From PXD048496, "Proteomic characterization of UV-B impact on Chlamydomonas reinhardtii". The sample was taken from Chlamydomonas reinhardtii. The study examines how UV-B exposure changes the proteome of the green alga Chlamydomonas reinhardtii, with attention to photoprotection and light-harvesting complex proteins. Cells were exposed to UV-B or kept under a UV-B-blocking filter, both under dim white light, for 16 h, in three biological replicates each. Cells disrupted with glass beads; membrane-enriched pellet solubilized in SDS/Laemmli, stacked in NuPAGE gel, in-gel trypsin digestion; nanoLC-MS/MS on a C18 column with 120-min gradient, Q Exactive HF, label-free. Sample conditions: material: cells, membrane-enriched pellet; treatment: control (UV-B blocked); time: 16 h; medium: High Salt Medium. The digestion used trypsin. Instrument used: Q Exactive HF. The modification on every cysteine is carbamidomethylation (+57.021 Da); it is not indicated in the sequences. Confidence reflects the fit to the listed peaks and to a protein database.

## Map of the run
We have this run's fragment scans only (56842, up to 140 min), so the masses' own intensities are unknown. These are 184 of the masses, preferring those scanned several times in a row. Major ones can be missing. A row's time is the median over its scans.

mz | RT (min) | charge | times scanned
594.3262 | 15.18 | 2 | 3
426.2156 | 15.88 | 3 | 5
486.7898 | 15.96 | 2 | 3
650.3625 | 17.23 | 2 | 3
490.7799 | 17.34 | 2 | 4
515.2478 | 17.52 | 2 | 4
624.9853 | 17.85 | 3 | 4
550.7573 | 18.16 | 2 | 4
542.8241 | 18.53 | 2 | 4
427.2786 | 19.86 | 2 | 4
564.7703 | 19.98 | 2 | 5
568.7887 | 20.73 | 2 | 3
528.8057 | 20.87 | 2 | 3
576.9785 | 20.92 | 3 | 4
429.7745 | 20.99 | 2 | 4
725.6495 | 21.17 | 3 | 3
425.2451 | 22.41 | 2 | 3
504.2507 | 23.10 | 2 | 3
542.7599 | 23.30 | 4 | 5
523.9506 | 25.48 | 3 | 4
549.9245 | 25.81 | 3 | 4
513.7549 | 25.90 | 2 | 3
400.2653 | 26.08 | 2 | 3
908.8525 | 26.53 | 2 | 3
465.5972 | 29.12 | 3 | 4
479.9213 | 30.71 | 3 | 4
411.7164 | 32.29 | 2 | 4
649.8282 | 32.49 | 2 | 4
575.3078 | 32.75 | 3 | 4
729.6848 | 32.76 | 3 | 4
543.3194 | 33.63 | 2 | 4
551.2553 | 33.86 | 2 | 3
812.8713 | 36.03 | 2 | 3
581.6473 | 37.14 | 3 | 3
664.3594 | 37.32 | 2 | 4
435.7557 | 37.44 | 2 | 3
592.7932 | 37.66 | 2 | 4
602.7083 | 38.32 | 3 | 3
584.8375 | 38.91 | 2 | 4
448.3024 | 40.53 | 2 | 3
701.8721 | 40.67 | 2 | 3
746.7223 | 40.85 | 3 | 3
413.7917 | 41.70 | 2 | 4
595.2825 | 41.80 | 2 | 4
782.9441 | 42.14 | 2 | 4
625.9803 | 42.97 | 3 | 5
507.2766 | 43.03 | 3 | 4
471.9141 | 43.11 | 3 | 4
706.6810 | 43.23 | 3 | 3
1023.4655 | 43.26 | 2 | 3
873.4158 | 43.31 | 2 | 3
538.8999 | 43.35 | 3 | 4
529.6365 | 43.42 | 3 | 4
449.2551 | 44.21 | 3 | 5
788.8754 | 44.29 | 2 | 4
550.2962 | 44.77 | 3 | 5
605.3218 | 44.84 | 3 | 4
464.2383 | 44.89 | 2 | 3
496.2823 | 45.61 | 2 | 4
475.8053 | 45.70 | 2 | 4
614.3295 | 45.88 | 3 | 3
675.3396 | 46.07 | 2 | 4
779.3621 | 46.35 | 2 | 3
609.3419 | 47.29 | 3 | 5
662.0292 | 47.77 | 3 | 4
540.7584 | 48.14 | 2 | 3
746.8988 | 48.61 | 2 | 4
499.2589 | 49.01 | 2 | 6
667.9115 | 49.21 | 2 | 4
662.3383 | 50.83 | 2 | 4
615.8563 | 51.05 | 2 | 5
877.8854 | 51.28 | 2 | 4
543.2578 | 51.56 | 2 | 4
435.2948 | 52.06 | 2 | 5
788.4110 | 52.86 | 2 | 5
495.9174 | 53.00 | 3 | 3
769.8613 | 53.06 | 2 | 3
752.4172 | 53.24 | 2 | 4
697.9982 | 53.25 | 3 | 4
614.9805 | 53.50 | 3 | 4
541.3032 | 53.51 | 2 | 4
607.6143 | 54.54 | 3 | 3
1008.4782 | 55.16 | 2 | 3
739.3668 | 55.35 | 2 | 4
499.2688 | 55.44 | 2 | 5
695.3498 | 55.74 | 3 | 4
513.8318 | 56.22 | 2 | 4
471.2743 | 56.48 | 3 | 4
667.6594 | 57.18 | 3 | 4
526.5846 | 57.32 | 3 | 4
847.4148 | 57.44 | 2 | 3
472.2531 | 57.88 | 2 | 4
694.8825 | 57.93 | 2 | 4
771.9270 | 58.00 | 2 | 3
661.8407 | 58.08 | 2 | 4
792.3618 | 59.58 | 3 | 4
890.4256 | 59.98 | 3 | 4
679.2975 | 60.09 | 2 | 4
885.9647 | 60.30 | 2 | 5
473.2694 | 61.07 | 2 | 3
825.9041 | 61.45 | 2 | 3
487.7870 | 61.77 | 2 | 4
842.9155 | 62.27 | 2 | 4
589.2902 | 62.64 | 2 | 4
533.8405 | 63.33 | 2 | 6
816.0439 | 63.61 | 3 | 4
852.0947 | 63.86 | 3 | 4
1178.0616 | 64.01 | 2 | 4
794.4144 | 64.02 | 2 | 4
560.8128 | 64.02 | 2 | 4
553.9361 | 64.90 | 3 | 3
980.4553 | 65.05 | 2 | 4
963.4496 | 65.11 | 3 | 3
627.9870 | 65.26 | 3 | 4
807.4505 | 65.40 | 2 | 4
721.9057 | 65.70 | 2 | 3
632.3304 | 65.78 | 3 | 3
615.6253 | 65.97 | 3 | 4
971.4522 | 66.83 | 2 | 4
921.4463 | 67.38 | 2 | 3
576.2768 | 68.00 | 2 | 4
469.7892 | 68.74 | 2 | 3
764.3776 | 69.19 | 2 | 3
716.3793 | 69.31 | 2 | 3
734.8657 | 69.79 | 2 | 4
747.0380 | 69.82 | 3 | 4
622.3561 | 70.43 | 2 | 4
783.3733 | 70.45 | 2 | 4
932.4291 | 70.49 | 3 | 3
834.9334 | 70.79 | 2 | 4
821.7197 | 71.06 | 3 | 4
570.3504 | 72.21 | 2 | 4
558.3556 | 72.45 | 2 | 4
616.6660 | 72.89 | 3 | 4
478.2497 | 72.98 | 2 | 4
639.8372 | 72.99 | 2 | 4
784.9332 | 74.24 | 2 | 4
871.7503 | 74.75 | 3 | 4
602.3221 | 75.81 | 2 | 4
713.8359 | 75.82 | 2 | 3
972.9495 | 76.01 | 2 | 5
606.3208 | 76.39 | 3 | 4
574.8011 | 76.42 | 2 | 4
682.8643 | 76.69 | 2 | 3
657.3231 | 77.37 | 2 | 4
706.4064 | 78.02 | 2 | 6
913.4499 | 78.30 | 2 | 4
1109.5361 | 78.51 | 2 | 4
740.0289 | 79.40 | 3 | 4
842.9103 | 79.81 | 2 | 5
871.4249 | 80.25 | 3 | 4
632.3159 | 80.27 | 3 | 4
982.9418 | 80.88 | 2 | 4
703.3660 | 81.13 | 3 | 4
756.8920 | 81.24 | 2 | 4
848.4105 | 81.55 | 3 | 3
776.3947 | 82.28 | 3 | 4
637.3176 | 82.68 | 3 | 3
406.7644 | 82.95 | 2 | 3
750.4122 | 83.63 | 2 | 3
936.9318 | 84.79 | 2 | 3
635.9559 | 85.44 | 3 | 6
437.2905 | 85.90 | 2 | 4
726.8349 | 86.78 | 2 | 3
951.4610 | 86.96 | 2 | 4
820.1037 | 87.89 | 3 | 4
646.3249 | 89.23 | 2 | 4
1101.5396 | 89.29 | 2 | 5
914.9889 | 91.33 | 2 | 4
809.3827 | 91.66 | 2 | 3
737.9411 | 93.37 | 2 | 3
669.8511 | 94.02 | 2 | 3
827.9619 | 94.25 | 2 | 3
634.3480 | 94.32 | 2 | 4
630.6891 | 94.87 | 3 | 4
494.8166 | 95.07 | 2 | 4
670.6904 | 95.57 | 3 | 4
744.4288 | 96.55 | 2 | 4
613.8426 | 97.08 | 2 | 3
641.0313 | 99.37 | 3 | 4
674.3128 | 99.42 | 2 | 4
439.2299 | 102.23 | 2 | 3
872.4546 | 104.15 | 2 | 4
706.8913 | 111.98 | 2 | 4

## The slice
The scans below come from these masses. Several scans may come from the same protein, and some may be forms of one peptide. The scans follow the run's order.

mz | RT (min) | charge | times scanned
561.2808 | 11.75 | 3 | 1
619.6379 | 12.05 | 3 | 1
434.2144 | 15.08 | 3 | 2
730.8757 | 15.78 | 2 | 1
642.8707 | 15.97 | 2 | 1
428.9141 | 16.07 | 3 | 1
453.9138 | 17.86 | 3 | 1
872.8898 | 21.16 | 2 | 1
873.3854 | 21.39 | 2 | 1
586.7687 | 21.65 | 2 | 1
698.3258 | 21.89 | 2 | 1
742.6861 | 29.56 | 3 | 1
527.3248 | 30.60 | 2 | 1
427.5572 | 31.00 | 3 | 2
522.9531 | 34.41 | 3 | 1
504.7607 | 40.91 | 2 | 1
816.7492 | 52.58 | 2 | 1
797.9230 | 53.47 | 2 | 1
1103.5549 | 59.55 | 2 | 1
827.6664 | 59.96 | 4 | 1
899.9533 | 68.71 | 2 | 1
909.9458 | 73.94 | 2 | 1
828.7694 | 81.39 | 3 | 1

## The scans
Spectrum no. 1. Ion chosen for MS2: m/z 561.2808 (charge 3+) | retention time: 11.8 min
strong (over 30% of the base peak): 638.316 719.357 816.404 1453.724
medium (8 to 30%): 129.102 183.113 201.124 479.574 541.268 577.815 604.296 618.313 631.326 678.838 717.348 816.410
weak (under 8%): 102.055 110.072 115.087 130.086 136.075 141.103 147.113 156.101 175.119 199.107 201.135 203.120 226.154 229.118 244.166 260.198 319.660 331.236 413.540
Ranking:
#1 EVPPKEGEPTGDDAIK: secure, 99%
Protein: Uncharacterized protein (CHLRE_09g416350v5, A8J513)
Annotated peaks:
* 147.113 = y1
* 260.198 = y2
* 331.236 = y3
* 618.313 = y6
* 719.357 = y7
* 816.410 = y8
* 678.838 = y13++
* 1453.724 = y14
* 229.118 = b2
* 129.102 = y1-H2O
* 130.086 = y1-NH3
* 102.055 = a1
* 201.124 = a2
* 199.107 = internal PT
* 226.154 = internal PK
* 541.268 = internal PKEGE
* 638.316 = internal PPKEGE

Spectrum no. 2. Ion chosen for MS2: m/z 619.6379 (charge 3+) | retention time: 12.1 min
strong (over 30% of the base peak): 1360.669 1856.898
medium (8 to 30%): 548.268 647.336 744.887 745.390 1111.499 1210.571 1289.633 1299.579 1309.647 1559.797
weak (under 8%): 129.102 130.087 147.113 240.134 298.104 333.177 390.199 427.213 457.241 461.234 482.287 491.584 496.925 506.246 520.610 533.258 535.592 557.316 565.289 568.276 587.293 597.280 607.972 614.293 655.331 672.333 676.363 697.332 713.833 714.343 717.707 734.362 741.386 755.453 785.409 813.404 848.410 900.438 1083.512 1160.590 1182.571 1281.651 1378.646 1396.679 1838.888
Ranking:
#1 (pyro)-QGEAKAEREEVVSAGGEK: secure, 99%
Protein: Armadillo-like repeats domain-containing protein (CHLRE_09g402950v5, A0A2K3DCP5)
Annotated peaks:
* 147.113 = y1
* 333.177 = y3
* 390.199 = y4
* 461.234 = y5
* 548.268 = y6
* 647.336 = y7
* 1160.590 = y11
* 1289.633 = y12
* 1360.669 = y13
* 744.887 = y14++
* 1559.797 = y15
* 520.610 = y15+++
* 298.104 = b3
* 568.276 = b6
* 427.213 = b8++
* 1111.499 = b10
* 1210.571 = b11
* 1309.647 = b12
* 1396.679 = b13
* 734.362 = b14++
* 129.102 = y1-H2O
* 130.087 = y1-NH3
* 672.333 = y13-NH3++
* 597.280 = b11-NH3++
* 1083.512 = a10
* 1182.571 = a11
* 1281.651 = a12
* 1856.898 = p
* 745.390 = y14++ 13C

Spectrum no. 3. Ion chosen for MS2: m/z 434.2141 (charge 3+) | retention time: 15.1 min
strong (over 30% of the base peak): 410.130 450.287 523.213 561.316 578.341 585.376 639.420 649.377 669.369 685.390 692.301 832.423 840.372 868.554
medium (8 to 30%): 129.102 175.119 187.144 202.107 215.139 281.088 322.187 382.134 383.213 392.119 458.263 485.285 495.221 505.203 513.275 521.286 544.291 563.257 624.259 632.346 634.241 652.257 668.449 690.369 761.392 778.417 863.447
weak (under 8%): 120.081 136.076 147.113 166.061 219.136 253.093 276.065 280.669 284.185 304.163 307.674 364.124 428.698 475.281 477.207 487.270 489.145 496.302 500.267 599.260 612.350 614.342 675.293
Ranking:
#1 (fo)-HDELEAQFRK: probable, 85%
Protein: Uncharacterized protein (CHLRE_09g416350v5, A8J513)
Annotated peaks:
* 147.113 = y1
* 450.287 = y3
* 578.341 = y4
* 649.377 = y5
* 778.417 = y6
* 166.061 = b1
* 281.088 = b2
* 410.130 = b3
* 523.213 = b4
* 652.257 = b5
* 129.102 = y1-H2O
* 561.316 = y4-NH3
* 632.346 = y5-NH3
* 761.392 = y6-NH3
* 392.119 = b3-H2O
* 505.203 = b4-H2O
* 634.241 = b5-H2O
* 253.093 = a2
* 382.134 = a3
* 495.221 = a4
* 624.259 = a5
* 120.081 = F immonium

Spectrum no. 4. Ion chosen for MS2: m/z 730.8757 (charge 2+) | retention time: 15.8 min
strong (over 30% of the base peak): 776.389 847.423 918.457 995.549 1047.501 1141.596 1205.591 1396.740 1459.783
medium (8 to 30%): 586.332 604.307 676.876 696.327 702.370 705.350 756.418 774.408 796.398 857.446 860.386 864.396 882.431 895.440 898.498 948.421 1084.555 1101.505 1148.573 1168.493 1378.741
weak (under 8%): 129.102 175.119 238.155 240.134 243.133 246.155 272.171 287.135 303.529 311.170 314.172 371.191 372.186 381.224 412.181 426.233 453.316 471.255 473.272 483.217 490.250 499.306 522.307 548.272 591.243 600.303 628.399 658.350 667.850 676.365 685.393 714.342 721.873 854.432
Ranking:
#1 AALGTEAAATATADAR: probable, 90%
Protein: Uncharacterized protein (CHLRE_13g586750v5, A0A2K3D0S5)
Annotated peaks:
* 175.119 = y1
* 246.155 = y2
* 604.307 = y6
* 705.350 = y7
* 776.389 = y8
* 847.423 = y9
* 918.457 = y10
* 1047.501 = y11
* 1148.573 = y12
* 1205.591 = y13
* 857.446 = b10
* 238.155 = b3-H2O
* 721.873 = p-H2O++

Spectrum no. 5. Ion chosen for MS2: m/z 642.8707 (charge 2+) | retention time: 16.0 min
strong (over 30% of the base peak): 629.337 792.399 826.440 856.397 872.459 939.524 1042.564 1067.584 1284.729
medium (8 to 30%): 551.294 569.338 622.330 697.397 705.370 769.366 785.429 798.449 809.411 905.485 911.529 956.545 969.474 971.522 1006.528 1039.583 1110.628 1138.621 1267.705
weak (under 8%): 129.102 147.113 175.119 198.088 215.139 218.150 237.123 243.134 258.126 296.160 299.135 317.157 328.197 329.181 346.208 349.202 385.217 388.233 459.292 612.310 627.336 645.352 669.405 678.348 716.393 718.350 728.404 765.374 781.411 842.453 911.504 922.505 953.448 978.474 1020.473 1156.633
Ranking:
#1 RVEALQELQAK: probable, 90%
Protein: Uncharacterized protein (CHLRE_09g416350v5, A8J513)
Annotated peaks:
* 147.113 = y1
* 218.150 = y2
* 346.208 = y3
* 459.292 = y4
* 716.393 = y6
* 385.217 = b3
* 569.338 = b5
* 697.397 = b6
* 349.202 = b6++
* 826.440 = b7
* 939.524 = b8
* 1067.584 = b9
* 1138.621 = b10
* 129.102 = y1-H2O
* 328.197 = y3-H2O
* 329.181 = y3-NH3
* 809.411 = b7-NH3
* 922.505 = b8-NH3
* 669.405 = a6
* 798.449 = a7
* 911.529 = a8
* 1039.583 = a9
* 1110.628 = a10
* 1284.729 = p
Probably mixed in: EIAVSGVPATGQR (2+, m/z 642.85): y1 175.119, b2 243.134, y6 629.337, y7 728.404, y8 785.429, y9 872.459, y10 971.522, y11 1042.564

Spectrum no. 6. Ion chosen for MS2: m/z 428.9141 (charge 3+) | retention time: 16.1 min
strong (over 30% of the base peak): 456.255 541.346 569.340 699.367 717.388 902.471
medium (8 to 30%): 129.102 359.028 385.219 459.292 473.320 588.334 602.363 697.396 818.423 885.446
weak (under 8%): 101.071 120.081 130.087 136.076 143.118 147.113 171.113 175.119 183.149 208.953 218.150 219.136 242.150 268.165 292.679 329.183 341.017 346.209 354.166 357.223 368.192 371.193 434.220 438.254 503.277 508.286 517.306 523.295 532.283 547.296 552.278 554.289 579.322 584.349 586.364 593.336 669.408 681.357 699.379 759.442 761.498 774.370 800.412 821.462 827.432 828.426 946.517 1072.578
Same neutral mass as scan 5, in a different charge state and at about the same time. Recurring here: scan 5's b3, b5, b6, y1, y2, y3 and y4.
Ranking:
#1 RVEALQELQAK: secure, 99%
Protein: Uncharacterized protein (CHLRE_09g416350v5, A8J513)
Annotated peaks:
* 147.113 = y1
* 218.150 = y2
* 346.209 = y3
* 459.292 = y4
* 588.334 = y5
* 385.219 = b3
* 456.255 = b4
* 569.340 = b5
* 697.396 = b6
* 129.102 = y1-H2O
* 130.087 = y1-NH3
* 329.183 = y3-NH3
* 699.367 = y6-NH3
* 120.081 = b2-NH3++
* 368.192 = b3-NH3
* 357.223 = a3
* 541.346 = a5
* 242.150 = internal LQ
* 371.193 = internal LQE
* 101.071 = Q immonium

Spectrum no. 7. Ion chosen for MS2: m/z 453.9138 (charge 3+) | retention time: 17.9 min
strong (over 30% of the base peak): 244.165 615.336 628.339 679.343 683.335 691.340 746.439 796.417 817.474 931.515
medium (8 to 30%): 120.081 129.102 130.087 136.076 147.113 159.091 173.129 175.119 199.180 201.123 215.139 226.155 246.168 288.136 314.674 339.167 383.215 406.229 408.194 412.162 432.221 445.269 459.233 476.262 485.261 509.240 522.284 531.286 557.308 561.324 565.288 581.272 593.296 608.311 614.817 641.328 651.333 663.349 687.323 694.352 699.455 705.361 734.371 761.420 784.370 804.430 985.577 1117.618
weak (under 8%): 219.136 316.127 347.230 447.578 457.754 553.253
Ranking:
#1 IEWNAGKDVTVK: secure, 99%
Protein: Uncharacterized protein (CHLRE_09g416350v5, A8J513)
Annotated peaks:
* 147.113 = y1
* 347.230 = y3
* 561.324 = y5
* 746.439 = y7
* 817.474 = y8
* 931.515 = y9
* 1117.618 = y10
* 129.102 = y1-H2O
* 130.087 = y1-NH3
* 457.754 = y9-NH3++
* 614.817 = y11-H2O++
* 215.139 = a2
* 159.091 = W immonium

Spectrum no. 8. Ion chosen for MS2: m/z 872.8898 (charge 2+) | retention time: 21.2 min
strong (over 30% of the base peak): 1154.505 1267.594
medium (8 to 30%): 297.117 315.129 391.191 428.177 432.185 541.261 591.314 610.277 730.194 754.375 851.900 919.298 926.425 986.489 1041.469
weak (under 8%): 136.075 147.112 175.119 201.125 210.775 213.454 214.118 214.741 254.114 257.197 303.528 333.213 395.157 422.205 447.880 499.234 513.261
Ranking:
#1 EANYLNNGDYTVSER: secure, 99%
Protein: dolichyl-diphosphooligosaccharide--protein glycotransferase (CHLRE_07g330100v5, A0A2K3DJV9)
Annotated peaks:
* 175.119 = y1
* 391.191 = y3
* 591.314 = y5
* 754.375 = y6
* 926.425 = y8
* 1154.505 = y10
* 1267.594 = y11
* 315.129 = b3
* 297.117 = b3-H2O
* 201.125 = internal TV
* 136.075 = Y immonium

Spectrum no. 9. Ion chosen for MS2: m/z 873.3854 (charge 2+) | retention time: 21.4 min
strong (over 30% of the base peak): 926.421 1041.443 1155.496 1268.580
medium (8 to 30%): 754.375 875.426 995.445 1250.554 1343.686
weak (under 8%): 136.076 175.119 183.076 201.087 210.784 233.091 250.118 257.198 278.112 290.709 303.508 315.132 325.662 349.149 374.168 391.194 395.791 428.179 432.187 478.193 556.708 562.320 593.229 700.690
Against scan 8, this peptide measures about 0.99 Da heavier. Shared peaks include that scan's b3, y1, y3, y6 and y8. Shifted by that mass: that scan's y10 to 1155.496, y11 to 1268.580.
Ranking:
#1 EANYLNN(deam)GDYTVSER: secure, 99%
Protein: dolichyl-diphosphooligosaccharide--protein glycotransferase (CHLRE_07g330100v5, A0A2K3DJV9)
Annotated peaks:
* 175.119 = y1
* 391.194 = y3
* 754.375 = y6
* 926.421 = y8
* 1041.443 = y9
* 1155.496 = y10
* 1268.580 = y11
* 201.087 = b2
* 315.132 = b3
* 478.193 = b4
* 374.168 = y3-NH3
* 1250.554 = y11-H2O
* 183.076 = b2-H2O
* 250.118 = internal NY-CO
* 278.112 = internal NY
* 349.149 = internal ANY
* 136.076 = Y immonium

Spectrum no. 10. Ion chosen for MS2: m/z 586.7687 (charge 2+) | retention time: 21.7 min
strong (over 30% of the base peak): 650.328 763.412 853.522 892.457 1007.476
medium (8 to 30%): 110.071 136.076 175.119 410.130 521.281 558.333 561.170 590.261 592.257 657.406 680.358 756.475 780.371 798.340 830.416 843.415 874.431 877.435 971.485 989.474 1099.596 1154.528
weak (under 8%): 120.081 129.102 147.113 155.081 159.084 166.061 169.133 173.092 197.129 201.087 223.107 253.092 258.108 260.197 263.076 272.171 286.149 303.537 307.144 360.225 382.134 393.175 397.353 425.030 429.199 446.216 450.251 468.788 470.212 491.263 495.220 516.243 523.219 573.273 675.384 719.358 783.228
Relative to scan 3, this peptide measures about 128.10 Da lighter. The peaks in common include scan 3's b1, b3 and b4. Shifted by that mass: scan 3's y4 to 450.251 (y3 here), y5 to 521.281 (y4 here), y6 to 650.328 (y5 here).
Ranking:
#1 (fo)-HDELEAQFR: probable, 90%
Protein: Uncharacterized protein (CHLRE_09g416350v5, A8J513)
Annotated peaks:
* 175.119 = y1
* 450.251 = y3
* 521.281 = y4
* 650.328 = y5
* 763.412 = y6
* 892.457 = y7
* 1007.476 = y8
* 166.061 = b1
* 410.130 = b3
* 523.219 = b4
* 874.431 = y7-H2O
* 989.474 = y8-H2O
* 263.076 = b2-H2O
* 253.092 = a2
* 382.134 = a3
* 495.220 = a4
* 173.092 = internal EA-CO
* 201.087 = internal EA
* 110.071 = H immonium
* 120.081 = F immonium

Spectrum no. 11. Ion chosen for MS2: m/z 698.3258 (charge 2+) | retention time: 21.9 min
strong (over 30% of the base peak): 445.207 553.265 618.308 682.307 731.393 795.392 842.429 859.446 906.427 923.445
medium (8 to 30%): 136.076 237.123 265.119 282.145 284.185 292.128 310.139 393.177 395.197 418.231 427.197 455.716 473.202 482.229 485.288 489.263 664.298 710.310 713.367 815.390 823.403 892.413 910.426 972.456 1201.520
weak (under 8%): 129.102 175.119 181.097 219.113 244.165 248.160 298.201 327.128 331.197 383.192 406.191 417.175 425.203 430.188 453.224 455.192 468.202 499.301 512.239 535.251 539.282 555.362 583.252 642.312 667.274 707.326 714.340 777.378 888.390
Ranking:
#1 (pyro)-QPTYQIEASM(ox)TK: secure, 99%
Protein: NADH dehydrogenase [ubiquinone] 1 alpha subcomplex subunit 12 (CHLRE_11g467767v5, Q6UP31)
Annotated peaks:
* 248.160 = y2
* 395.197 = y3
* 482.229 = y4
* 553.265 = y5
* 682.307 = y6
* 795.392 = y7
* 923.445 = y8
* 310.139 = b3
* 473.202 = b4
* 714.340 = b6
* 129.102 = y1-H2O
* 331.197 = y3-CH4SO
* 418.231 = y4-CH4SO
* 489.263 = y5-CH4SO
* 535.251 = y5-H2O
* 618.308 = y6-CH4SO
* 664.298 = y6-H2O
* 731.393 = y7-CH4SO
* 777.378 = y7-H2O
* 859.446 = y8-CH4SO
* 906.427 = y8-NH3
* 453.224 = y8-H2O++
* 292.128 = b3-H2O
* 455.192 = b4-H2O
* 583.252 = b5-H2O
* 181.097 = a2
* 282.145 = a3
* 445.207 = a4
* 237.123 = internal TY-CO
* 265.119 = internal TY
* 393.177 = internal TYQ
* 136.076 = Y immonium

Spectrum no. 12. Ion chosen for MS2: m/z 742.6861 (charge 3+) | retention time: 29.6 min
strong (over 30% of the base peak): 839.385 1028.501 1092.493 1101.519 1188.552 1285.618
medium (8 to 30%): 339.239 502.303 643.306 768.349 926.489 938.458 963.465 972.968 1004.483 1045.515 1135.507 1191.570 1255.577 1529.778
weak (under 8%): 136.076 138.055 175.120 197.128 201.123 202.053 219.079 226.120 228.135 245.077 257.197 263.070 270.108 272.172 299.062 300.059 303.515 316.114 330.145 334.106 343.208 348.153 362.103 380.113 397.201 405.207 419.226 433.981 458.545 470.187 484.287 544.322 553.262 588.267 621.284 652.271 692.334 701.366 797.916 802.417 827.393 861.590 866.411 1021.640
Ranking:
#1 AM(ox)DEAVPLKYPETLNESM(ox)R: probable, 90%
Protein: Uncharacterized protein (CHLRE_12g484200v5, A8JHU6)
Annotated peaks:
* 175.120 = y1
* 652.271 = y5
* 866.411 = y7
* 1092.493 = y9
* 1255.577 = y10
* 692.334 = y11++
* 1004.483 = y17++
* 219.079 = b2
* 334.106 = b3
* 1028.501 = y9-CH4SO
* 1191.570 = y10-CH4SO
* 938.458 = y16-NH3++
* 270.108 = b3-CH4SO
* 470.187 = b5-CH4SO
* 316.114 = internal DEA
* 339.239 = internal PLK
* 502.303 = internal PLKY
* 136.076 = Y immonium

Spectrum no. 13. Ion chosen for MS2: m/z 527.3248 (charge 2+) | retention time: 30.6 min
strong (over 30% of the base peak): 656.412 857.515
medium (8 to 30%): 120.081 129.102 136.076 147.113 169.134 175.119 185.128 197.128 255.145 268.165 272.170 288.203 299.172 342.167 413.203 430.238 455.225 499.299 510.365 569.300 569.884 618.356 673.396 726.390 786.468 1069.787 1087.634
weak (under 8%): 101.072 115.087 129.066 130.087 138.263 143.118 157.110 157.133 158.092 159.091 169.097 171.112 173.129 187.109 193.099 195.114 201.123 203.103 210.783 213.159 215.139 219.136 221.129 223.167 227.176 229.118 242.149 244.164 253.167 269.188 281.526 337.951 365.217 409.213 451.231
Ranking:
#1 LANVLLASPR: probable, 85%
Protein: Protein kinase domain-containing protein (CHLRE_05g238100v5, A0A2K3DSZ6)
Annotated peaks:
* 175.119 = y1
* 272.170 = y2
* 430.238 = y4
* 656.412 = y6
* 185.128 = b2
* 299.172 = b3
* 157.110 = y1-H2O
* 158.092 = y1-NH3
* 255.145 = y2-NH3
* 157.133 = a2

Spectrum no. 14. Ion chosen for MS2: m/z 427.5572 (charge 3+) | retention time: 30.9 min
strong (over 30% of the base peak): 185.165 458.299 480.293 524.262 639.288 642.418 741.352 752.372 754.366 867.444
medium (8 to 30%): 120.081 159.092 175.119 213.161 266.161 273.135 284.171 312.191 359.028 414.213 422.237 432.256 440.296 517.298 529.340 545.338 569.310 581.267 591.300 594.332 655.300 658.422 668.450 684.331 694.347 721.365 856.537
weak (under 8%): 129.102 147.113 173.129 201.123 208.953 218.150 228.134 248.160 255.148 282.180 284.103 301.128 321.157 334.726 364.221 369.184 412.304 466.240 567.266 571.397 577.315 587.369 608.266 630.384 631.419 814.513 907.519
Ranking:
#1 INWLCNPVHK: secure, 99%
Protein: Ribosomal protein L15 (CHLRE_02g091100v5, A0A2K3E189)
Annotated peaks:
* 147.113 = y1
* 284.171 = y2
* 480.293 = y4
* 594.332 = y5
* 754.366 = y6
* 867.444 = y7
* 228.134 = b2
* 414.213 = b3
* 129.102 = y1-H2O
* 266.161 = y2-H2O
* 159.092 = W immonium
Probably mixed in: IGDFGFAK (2+, m/z 427.72): y2 218.150, y4 422.237, y5 569.310, y6 684.331, y7 741.352

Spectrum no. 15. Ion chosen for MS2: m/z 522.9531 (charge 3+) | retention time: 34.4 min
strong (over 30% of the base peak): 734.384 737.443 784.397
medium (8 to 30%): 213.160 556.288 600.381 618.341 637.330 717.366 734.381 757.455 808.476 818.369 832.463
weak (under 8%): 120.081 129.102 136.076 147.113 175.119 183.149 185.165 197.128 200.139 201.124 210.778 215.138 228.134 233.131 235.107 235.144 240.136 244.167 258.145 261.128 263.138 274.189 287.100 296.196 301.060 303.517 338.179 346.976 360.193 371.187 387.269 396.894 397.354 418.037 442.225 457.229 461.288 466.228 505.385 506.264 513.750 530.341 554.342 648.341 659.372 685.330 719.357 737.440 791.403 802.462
Ranking:
#1 M(ox)LVDGNLAHNVLVR: probable, 90%
Protein: NADH dehydrogenase [ubiquinone] 1 alpha subcomplex subunit 12 (CHLRE_11g467767v5, Q6UP31)
Annotated peaks:
* 175.119 = y1
* 274.189 = y2
* 387.269 = y3
* 600.381 = y5
* 737.440 = y6
* 808.476 = y7
* 461.288 = y8++
* 261.128 = b2
* 360.193 = b3
* 197.128 = b2-CH4SO
* 296.196 = b3-CH4SO
* 233.131 = a2

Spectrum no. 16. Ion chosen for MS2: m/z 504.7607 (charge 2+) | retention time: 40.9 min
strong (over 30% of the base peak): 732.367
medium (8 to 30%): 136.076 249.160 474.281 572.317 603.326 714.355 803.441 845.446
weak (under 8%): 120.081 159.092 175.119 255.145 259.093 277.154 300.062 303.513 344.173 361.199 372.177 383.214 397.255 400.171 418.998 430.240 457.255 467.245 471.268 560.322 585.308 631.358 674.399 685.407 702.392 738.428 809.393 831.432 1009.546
Ranking:
#1 YIEELWR: secure, 98%
Protein: Ribosomal protein L15 (CHLRE_02g091100v5, A0A2K3E189)
Annotated peaks:
* 175.119 = y1
* 361.199 = y2
* 474.281 = y3
* 603.326 = y4
* 732.367 = y5
* 845.446 = y6
* 277.154 = b2
* 344.173 = y2-NH3
* 457.255 = y3-NH3
* 585.308 = y4-H2O
* 714.355 = y5-H2O
* 249.160 = a2
* 259.093 = internal EE
* 372.177 = internal IEE
* 136.076 = Y immonium
* 159.092 = W immonium

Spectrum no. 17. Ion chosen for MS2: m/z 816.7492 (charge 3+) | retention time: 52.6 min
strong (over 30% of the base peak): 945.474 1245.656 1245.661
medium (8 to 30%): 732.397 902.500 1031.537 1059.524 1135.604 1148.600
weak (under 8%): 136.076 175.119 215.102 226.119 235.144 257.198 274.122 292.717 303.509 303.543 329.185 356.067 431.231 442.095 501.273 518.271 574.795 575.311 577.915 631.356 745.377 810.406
Ranking:
#1 VYDKYGTLM(ox)LNTEGLTLSGAQR with an M+2 precursor: probable, 90%
Protein: Armadillo-like repeats domain-containing protein (CHLRE_09g402950v5, A0A2K3DCP5)
Annotated peaks:
* 175.119 = y1
* 431.231 = y4
* 518.271 = y5
* 631.356 = y6
* 732.397 = y7
* 902.500 = y9
* 1031.537 = y10
* 745.377 = y14-NH3++
* 235.144 = a2
* 810.406 = p-NH3+++
* 136.076 = Y immonium

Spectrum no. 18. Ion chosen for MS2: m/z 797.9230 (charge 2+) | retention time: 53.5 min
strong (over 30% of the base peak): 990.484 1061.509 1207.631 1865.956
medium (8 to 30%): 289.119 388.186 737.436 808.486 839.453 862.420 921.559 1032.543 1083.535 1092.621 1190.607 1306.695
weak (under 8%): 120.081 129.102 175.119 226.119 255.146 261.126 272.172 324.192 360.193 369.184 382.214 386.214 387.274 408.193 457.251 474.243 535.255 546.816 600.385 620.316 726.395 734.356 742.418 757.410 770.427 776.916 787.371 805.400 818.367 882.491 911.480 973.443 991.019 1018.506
Compared with scan 15, the neutral mass is about 27.99 Da heavier. Shared peaks include scan 15's y1, y3, y5, y6 and y7. Shifted by that mass: that scan's b2 to 289.119, b3 to 388.186.
Ranking:
#1 (fo)-M(ox)LVDGNLAHNVLVR: probable, 85%
Protein: NADH dehydrogenase [ubiquinone] 1 alpha subcomplex subunit 12 (CHLRE_11g467767v5, Q6UP31)
Annotated peaks:
* 175.119 = y1
* 387.274 = y3
* 600.385 = y5
* 737.436 = y6
* 808.486 = y7
* 921.559 = y8
* 1092.621 = y10
* 546.816 = y10++
* 1207.631 = y11
* 289.119 = b2
* 388.186 = b3
* 787.371 = b7
* 1190.607 = y11-NH3
* 324.192 = b3-CH4SO
* 261.126 = a2
* 360.193 = a3

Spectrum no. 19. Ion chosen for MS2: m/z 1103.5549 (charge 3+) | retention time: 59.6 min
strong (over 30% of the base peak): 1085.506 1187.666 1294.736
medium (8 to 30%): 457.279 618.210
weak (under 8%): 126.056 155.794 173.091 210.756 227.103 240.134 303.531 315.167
Ranking:
#1 TAAAAAPEAAAAAAAEGGEM(ox)ATAAPAVAETVAVAPAAK with an M+1 precursor: uncertain, 60%
Protein: Armadillo-like repeats domain-containing protein (CHLRE_09g402950v5, A0A2K3DCP5), if the peptide is right
Annotated peaks:
* 457.279 = y5
* 1294.736 = y14
* 173.091 = b2
* 315.167 = b4
* 227.103 = internal PE
* 240.134 = internal AAP

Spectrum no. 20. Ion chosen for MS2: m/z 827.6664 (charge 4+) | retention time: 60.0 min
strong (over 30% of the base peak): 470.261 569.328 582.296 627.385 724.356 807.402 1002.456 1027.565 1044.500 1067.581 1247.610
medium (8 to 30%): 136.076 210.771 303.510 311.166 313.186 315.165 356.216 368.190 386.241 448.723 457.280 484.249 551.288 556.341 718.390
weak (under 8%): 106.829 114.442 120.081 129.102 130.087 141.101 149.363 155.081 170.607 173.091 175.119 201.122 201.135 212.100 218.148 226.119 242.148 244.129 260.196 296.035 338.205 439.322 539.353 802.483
Ranking:
#1 TAAAAAPEAAAAAAAEGGEM(ox)ATAAPAVAETVAVAPAAK: uncertain, 60%
Protein: Armadillo-like repeats domain-containing protein (CHLRE_09g402950v5, A0A2K3DCP5), if the peptide is right
Annotated peaks:
* 218.148 = y2
* 386.241 = y4
* 457.280 = y5
* 556.341 = y6
* 627.385 = y7
* 1027.565 = y11
* 173.091 = b2
* 244.129 = b3
* 315.165 = b4
* 129.102 = y1-H2O
* 130.087 = y1-NH3
* 201.122 = y2-NH3
* 470.261 = y10-NH3++
* 155.081 = b2-H2O
* 226.119 = b3-H2O
* 368.190 = b5-H2O
* 807.402 = b10-H2O
* 242.148 = internal AVA

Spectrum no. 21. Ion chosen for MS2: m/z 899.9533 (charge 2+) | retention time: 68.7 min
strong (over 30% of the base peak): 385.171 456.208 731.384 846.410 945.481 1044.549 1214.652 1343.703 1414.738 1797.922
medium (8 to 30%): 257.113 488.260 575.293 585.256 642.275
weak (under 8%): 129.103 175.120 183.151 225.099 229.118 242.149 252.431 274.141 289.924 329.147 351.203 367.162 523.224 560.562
Ranking:
#1 (fo)-DIQAEGLVVDGVSHGFK: probable, 85%
Protein: Uncharacterized protein (CHLRE_09g416350v5, A8J513)
Annotated peaks:
* 351.203 = y3
* 488.260 = y4
* 575.293 = y5
* 731.384 = y7
* 846.410 = y8
* 945.481 = y9
* 1044.549 = y10
* 1214.652 = y12
* 1343.703 = y13
* 1414.738 = y14
* 257.113 = b2
* 385.171 = b3
* 456.208 = b4
* 585.256 = b5
* 642.275 = b6
* 129.103 = y1-H2O
* 367.162 = b3-H2O
* 229.118 = a2
* 225.099 = internal SH
* 242.149 = internal IQ
* 329.147 = internal QAE

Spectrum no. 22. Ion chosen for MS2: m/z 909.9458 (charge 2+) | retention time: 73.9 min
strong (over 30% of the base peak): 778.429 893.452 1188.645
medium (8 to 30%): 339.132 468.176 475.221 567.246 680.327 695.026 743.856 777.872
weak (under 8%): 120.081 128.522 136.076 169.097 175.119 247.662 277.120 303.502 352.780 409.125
Ranking:
#1 (fo)-YFEVIM(ox)VDPAHNAIR: probable, 90%
Protein: Ribosomal protein L15 (CHLRE_02g091100v5, A0A2K3E189)
Annotated peaks:
* 175.119 = y1
* 778.429 = y7
* 893.452 = y8
* 339.132 = b2
* 468.176 = b3
* 567.246 = b4
* 680.327 = b5
* 1188.645 = y11-CH4SO
* 169.097 = internal PA
* 277.120 = internal FE
* 475.221 = internal IM(ox)VD
* 120.081 = F immonium
* 136.076 = Y immonium

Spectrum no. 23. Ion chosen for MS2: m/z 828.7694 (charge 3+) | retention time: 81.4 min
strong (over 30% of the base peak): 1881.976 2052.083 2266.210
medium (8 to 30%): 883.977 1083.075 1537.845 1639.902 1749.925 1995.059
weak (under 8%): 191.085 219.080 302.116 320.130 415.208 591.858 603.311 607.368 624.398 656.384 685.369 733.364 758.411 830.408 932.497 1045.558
Ranking:
#1 M(ox)ATLGLDQTPEEFVAGLAPPVRR: probable, 90%
Protein: Uncharacterized protein (CHLRE_09g416350v5, A8J513)
Annotated peaks:
* 624.398 = y5
* 591.858 = y11++
* 656.384 = y12++
* 1537.845 = y14
* 883.977 = y16++
* 1881.976 = y17
* 1995.059 = y18
* 2052.083 = y19
* 1083.075 = y20++
* 2266.210 = y21
* 219.080 = b2
* 320.130 = b3
* 603.311 = b6
* 607.368 = y5-NH3
* 1749.925 = y16-NH3
* 932.497 = y17-H2O++
* 302.116 = b3-H2O
* 191.085 = a2

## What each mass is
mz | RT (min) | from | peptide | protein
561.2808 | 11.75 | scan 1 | EVPPKEGEPTGDDAIK | Uncharacterized protein (A8J513)
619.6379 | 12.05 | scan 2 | (pyro)-QGEAKAEREEVVSAGGEK | Armadillo-like repeats domain-containing protein (A0A2K3DCP5)
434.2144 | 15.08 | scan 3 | (fo)-HDELEAQFRK | Uncharacterized protein (A8J513)
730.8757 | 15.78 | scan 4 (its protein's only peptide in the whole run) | AALGTEAAATATADAR | Uncharacterized protein (A0A2K3D0S5) (rests on one peptide)
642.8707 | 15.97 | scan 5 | RVEALQELQAK | Uncharacterized protein (A8J513)
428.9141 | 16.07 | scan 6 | RVEALQELQAK | Uncharacterized protein (A8J513)
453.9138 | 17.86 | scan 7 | IEWNAGKDVTVK | Uncharacterized protein (A8J513)
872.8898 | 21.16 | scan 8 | EANYLNNGDYTVSER | dolichyl-diphosphooligosaccharide--protein glycotransferase (A0A2K3DJV9)
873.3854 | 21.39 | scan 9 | EANYLNN(deam)GDYTVSER | dolichyl-diphosphooligosaccharide--protein glycotransferase (A0A2K3DJV9)
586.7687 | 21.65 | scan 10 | (fo)-HDELEAQFR | Uncharacterized protein (A8J513)
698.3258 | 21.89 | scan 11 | (pyro)-QPTYQIEASM(ox)TK | NADH dehydrogenase [ubiquinone] 1 alpha subcomplex subunit 12 (Q6UP31)
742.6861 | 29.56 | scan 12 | AM(ox)DEAVPLKYPETLNESM(ox)R | Uncharacterized protein (A8JHU6)
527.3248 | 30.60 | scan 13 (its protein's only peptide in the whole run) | LANVLLASPR | Protein kinase domain-containing protein (A0A2K3DSZ6) (rests on one peptide)
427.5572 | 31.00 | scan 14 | INWLCNPVHK | Ribosomal protein L15 (A0A2K3E189)
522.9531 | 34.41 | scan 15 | M(ox)LVDGNLAHNVLVR | NADH dehydrogenase [ubiquinone] 1 alpha subcomplex subunit 12 (Q6UP31)
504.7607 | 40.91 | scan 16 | YIEELWR | Ribosomal protein L15 (A0A2K3E189)
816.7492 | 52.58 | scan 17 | VYDKYGTLM(ox)LNTEGLTLSGAQR with an M+2 precursor | Armadillo-like repeats domain-containing protein (A0A2K3DCP5)
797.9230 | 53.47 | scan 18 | (fo)-M(ox)LVDGNLAHNVLVR | NADH dehydrogenase [ubiquinone] 1 alpha subcomplex subunit 12 (Q6UP31)
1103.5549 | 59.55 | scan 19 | TAAAAAPEAAAAAAAEGGEM(ox)ATAAPAVAETVAVAPAAK with an M+1 precursor (uncertain) | Armadillo-like repeats domain-containing protein (A0A2K3DCP5), if the peptide is right
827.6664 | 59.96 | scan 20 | TAAAAAPEAAAAAAAEGGEM(ox)ATAAPAVAETVAVAPAAK (uncertain) | Armadillo-like repeats domain-containing protein (A0A2K3DCP5), if the peptide is right
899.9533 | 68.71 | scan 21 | (fo)-DIQAEGLVVDGVSHGFK | Uncharacterized protein (A8J513)
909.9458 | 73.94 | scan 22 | (fo)-YFEVIM(ox)VDPAHNAIR | Ribosomal protein L15 (A0A2K3E189)
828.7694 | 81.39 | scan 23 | M(ox)ATLGLDQTPEEFVAGLAPPVRR | Uncharacterized protein (A8J513)

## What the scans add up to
- Scans 1, 3, 5, 6, 7, 10, 21 and 23: 7 peptides of Uncharacterized protein (CHLRE_09g416350v5, A8J513). These scans cover residues 14-57, 86-101, 134-150 and 188-199 of its 334 residues.
- Scans 2 and 17: 2 peptides of Armadillo-like repeats domain-containing protein (CHLRE_09g402950v5, A0A2K3DCP5). These scans cover residues 99-116 and 320-341 of its 445 residues. Scans 19 and 20 may belong here too.
- Scans 11, 15 and 18: 2 peptides of NADH dehydrogenase [ubiquinone] 1 alpha subcomplex subunit 12 (CHLRE_11g467767v5, Q6UP31). These scans cover residues 31-44 and 111-122 of its 156 residues.
- Scans 14, 16 and 22: 3 peptides of Ribosomal protein L15 (CHLRE_02g091100v5, A0A2K3E189). These scans cover residues 34-40, 157-171 and 176-185 of its 232 residues.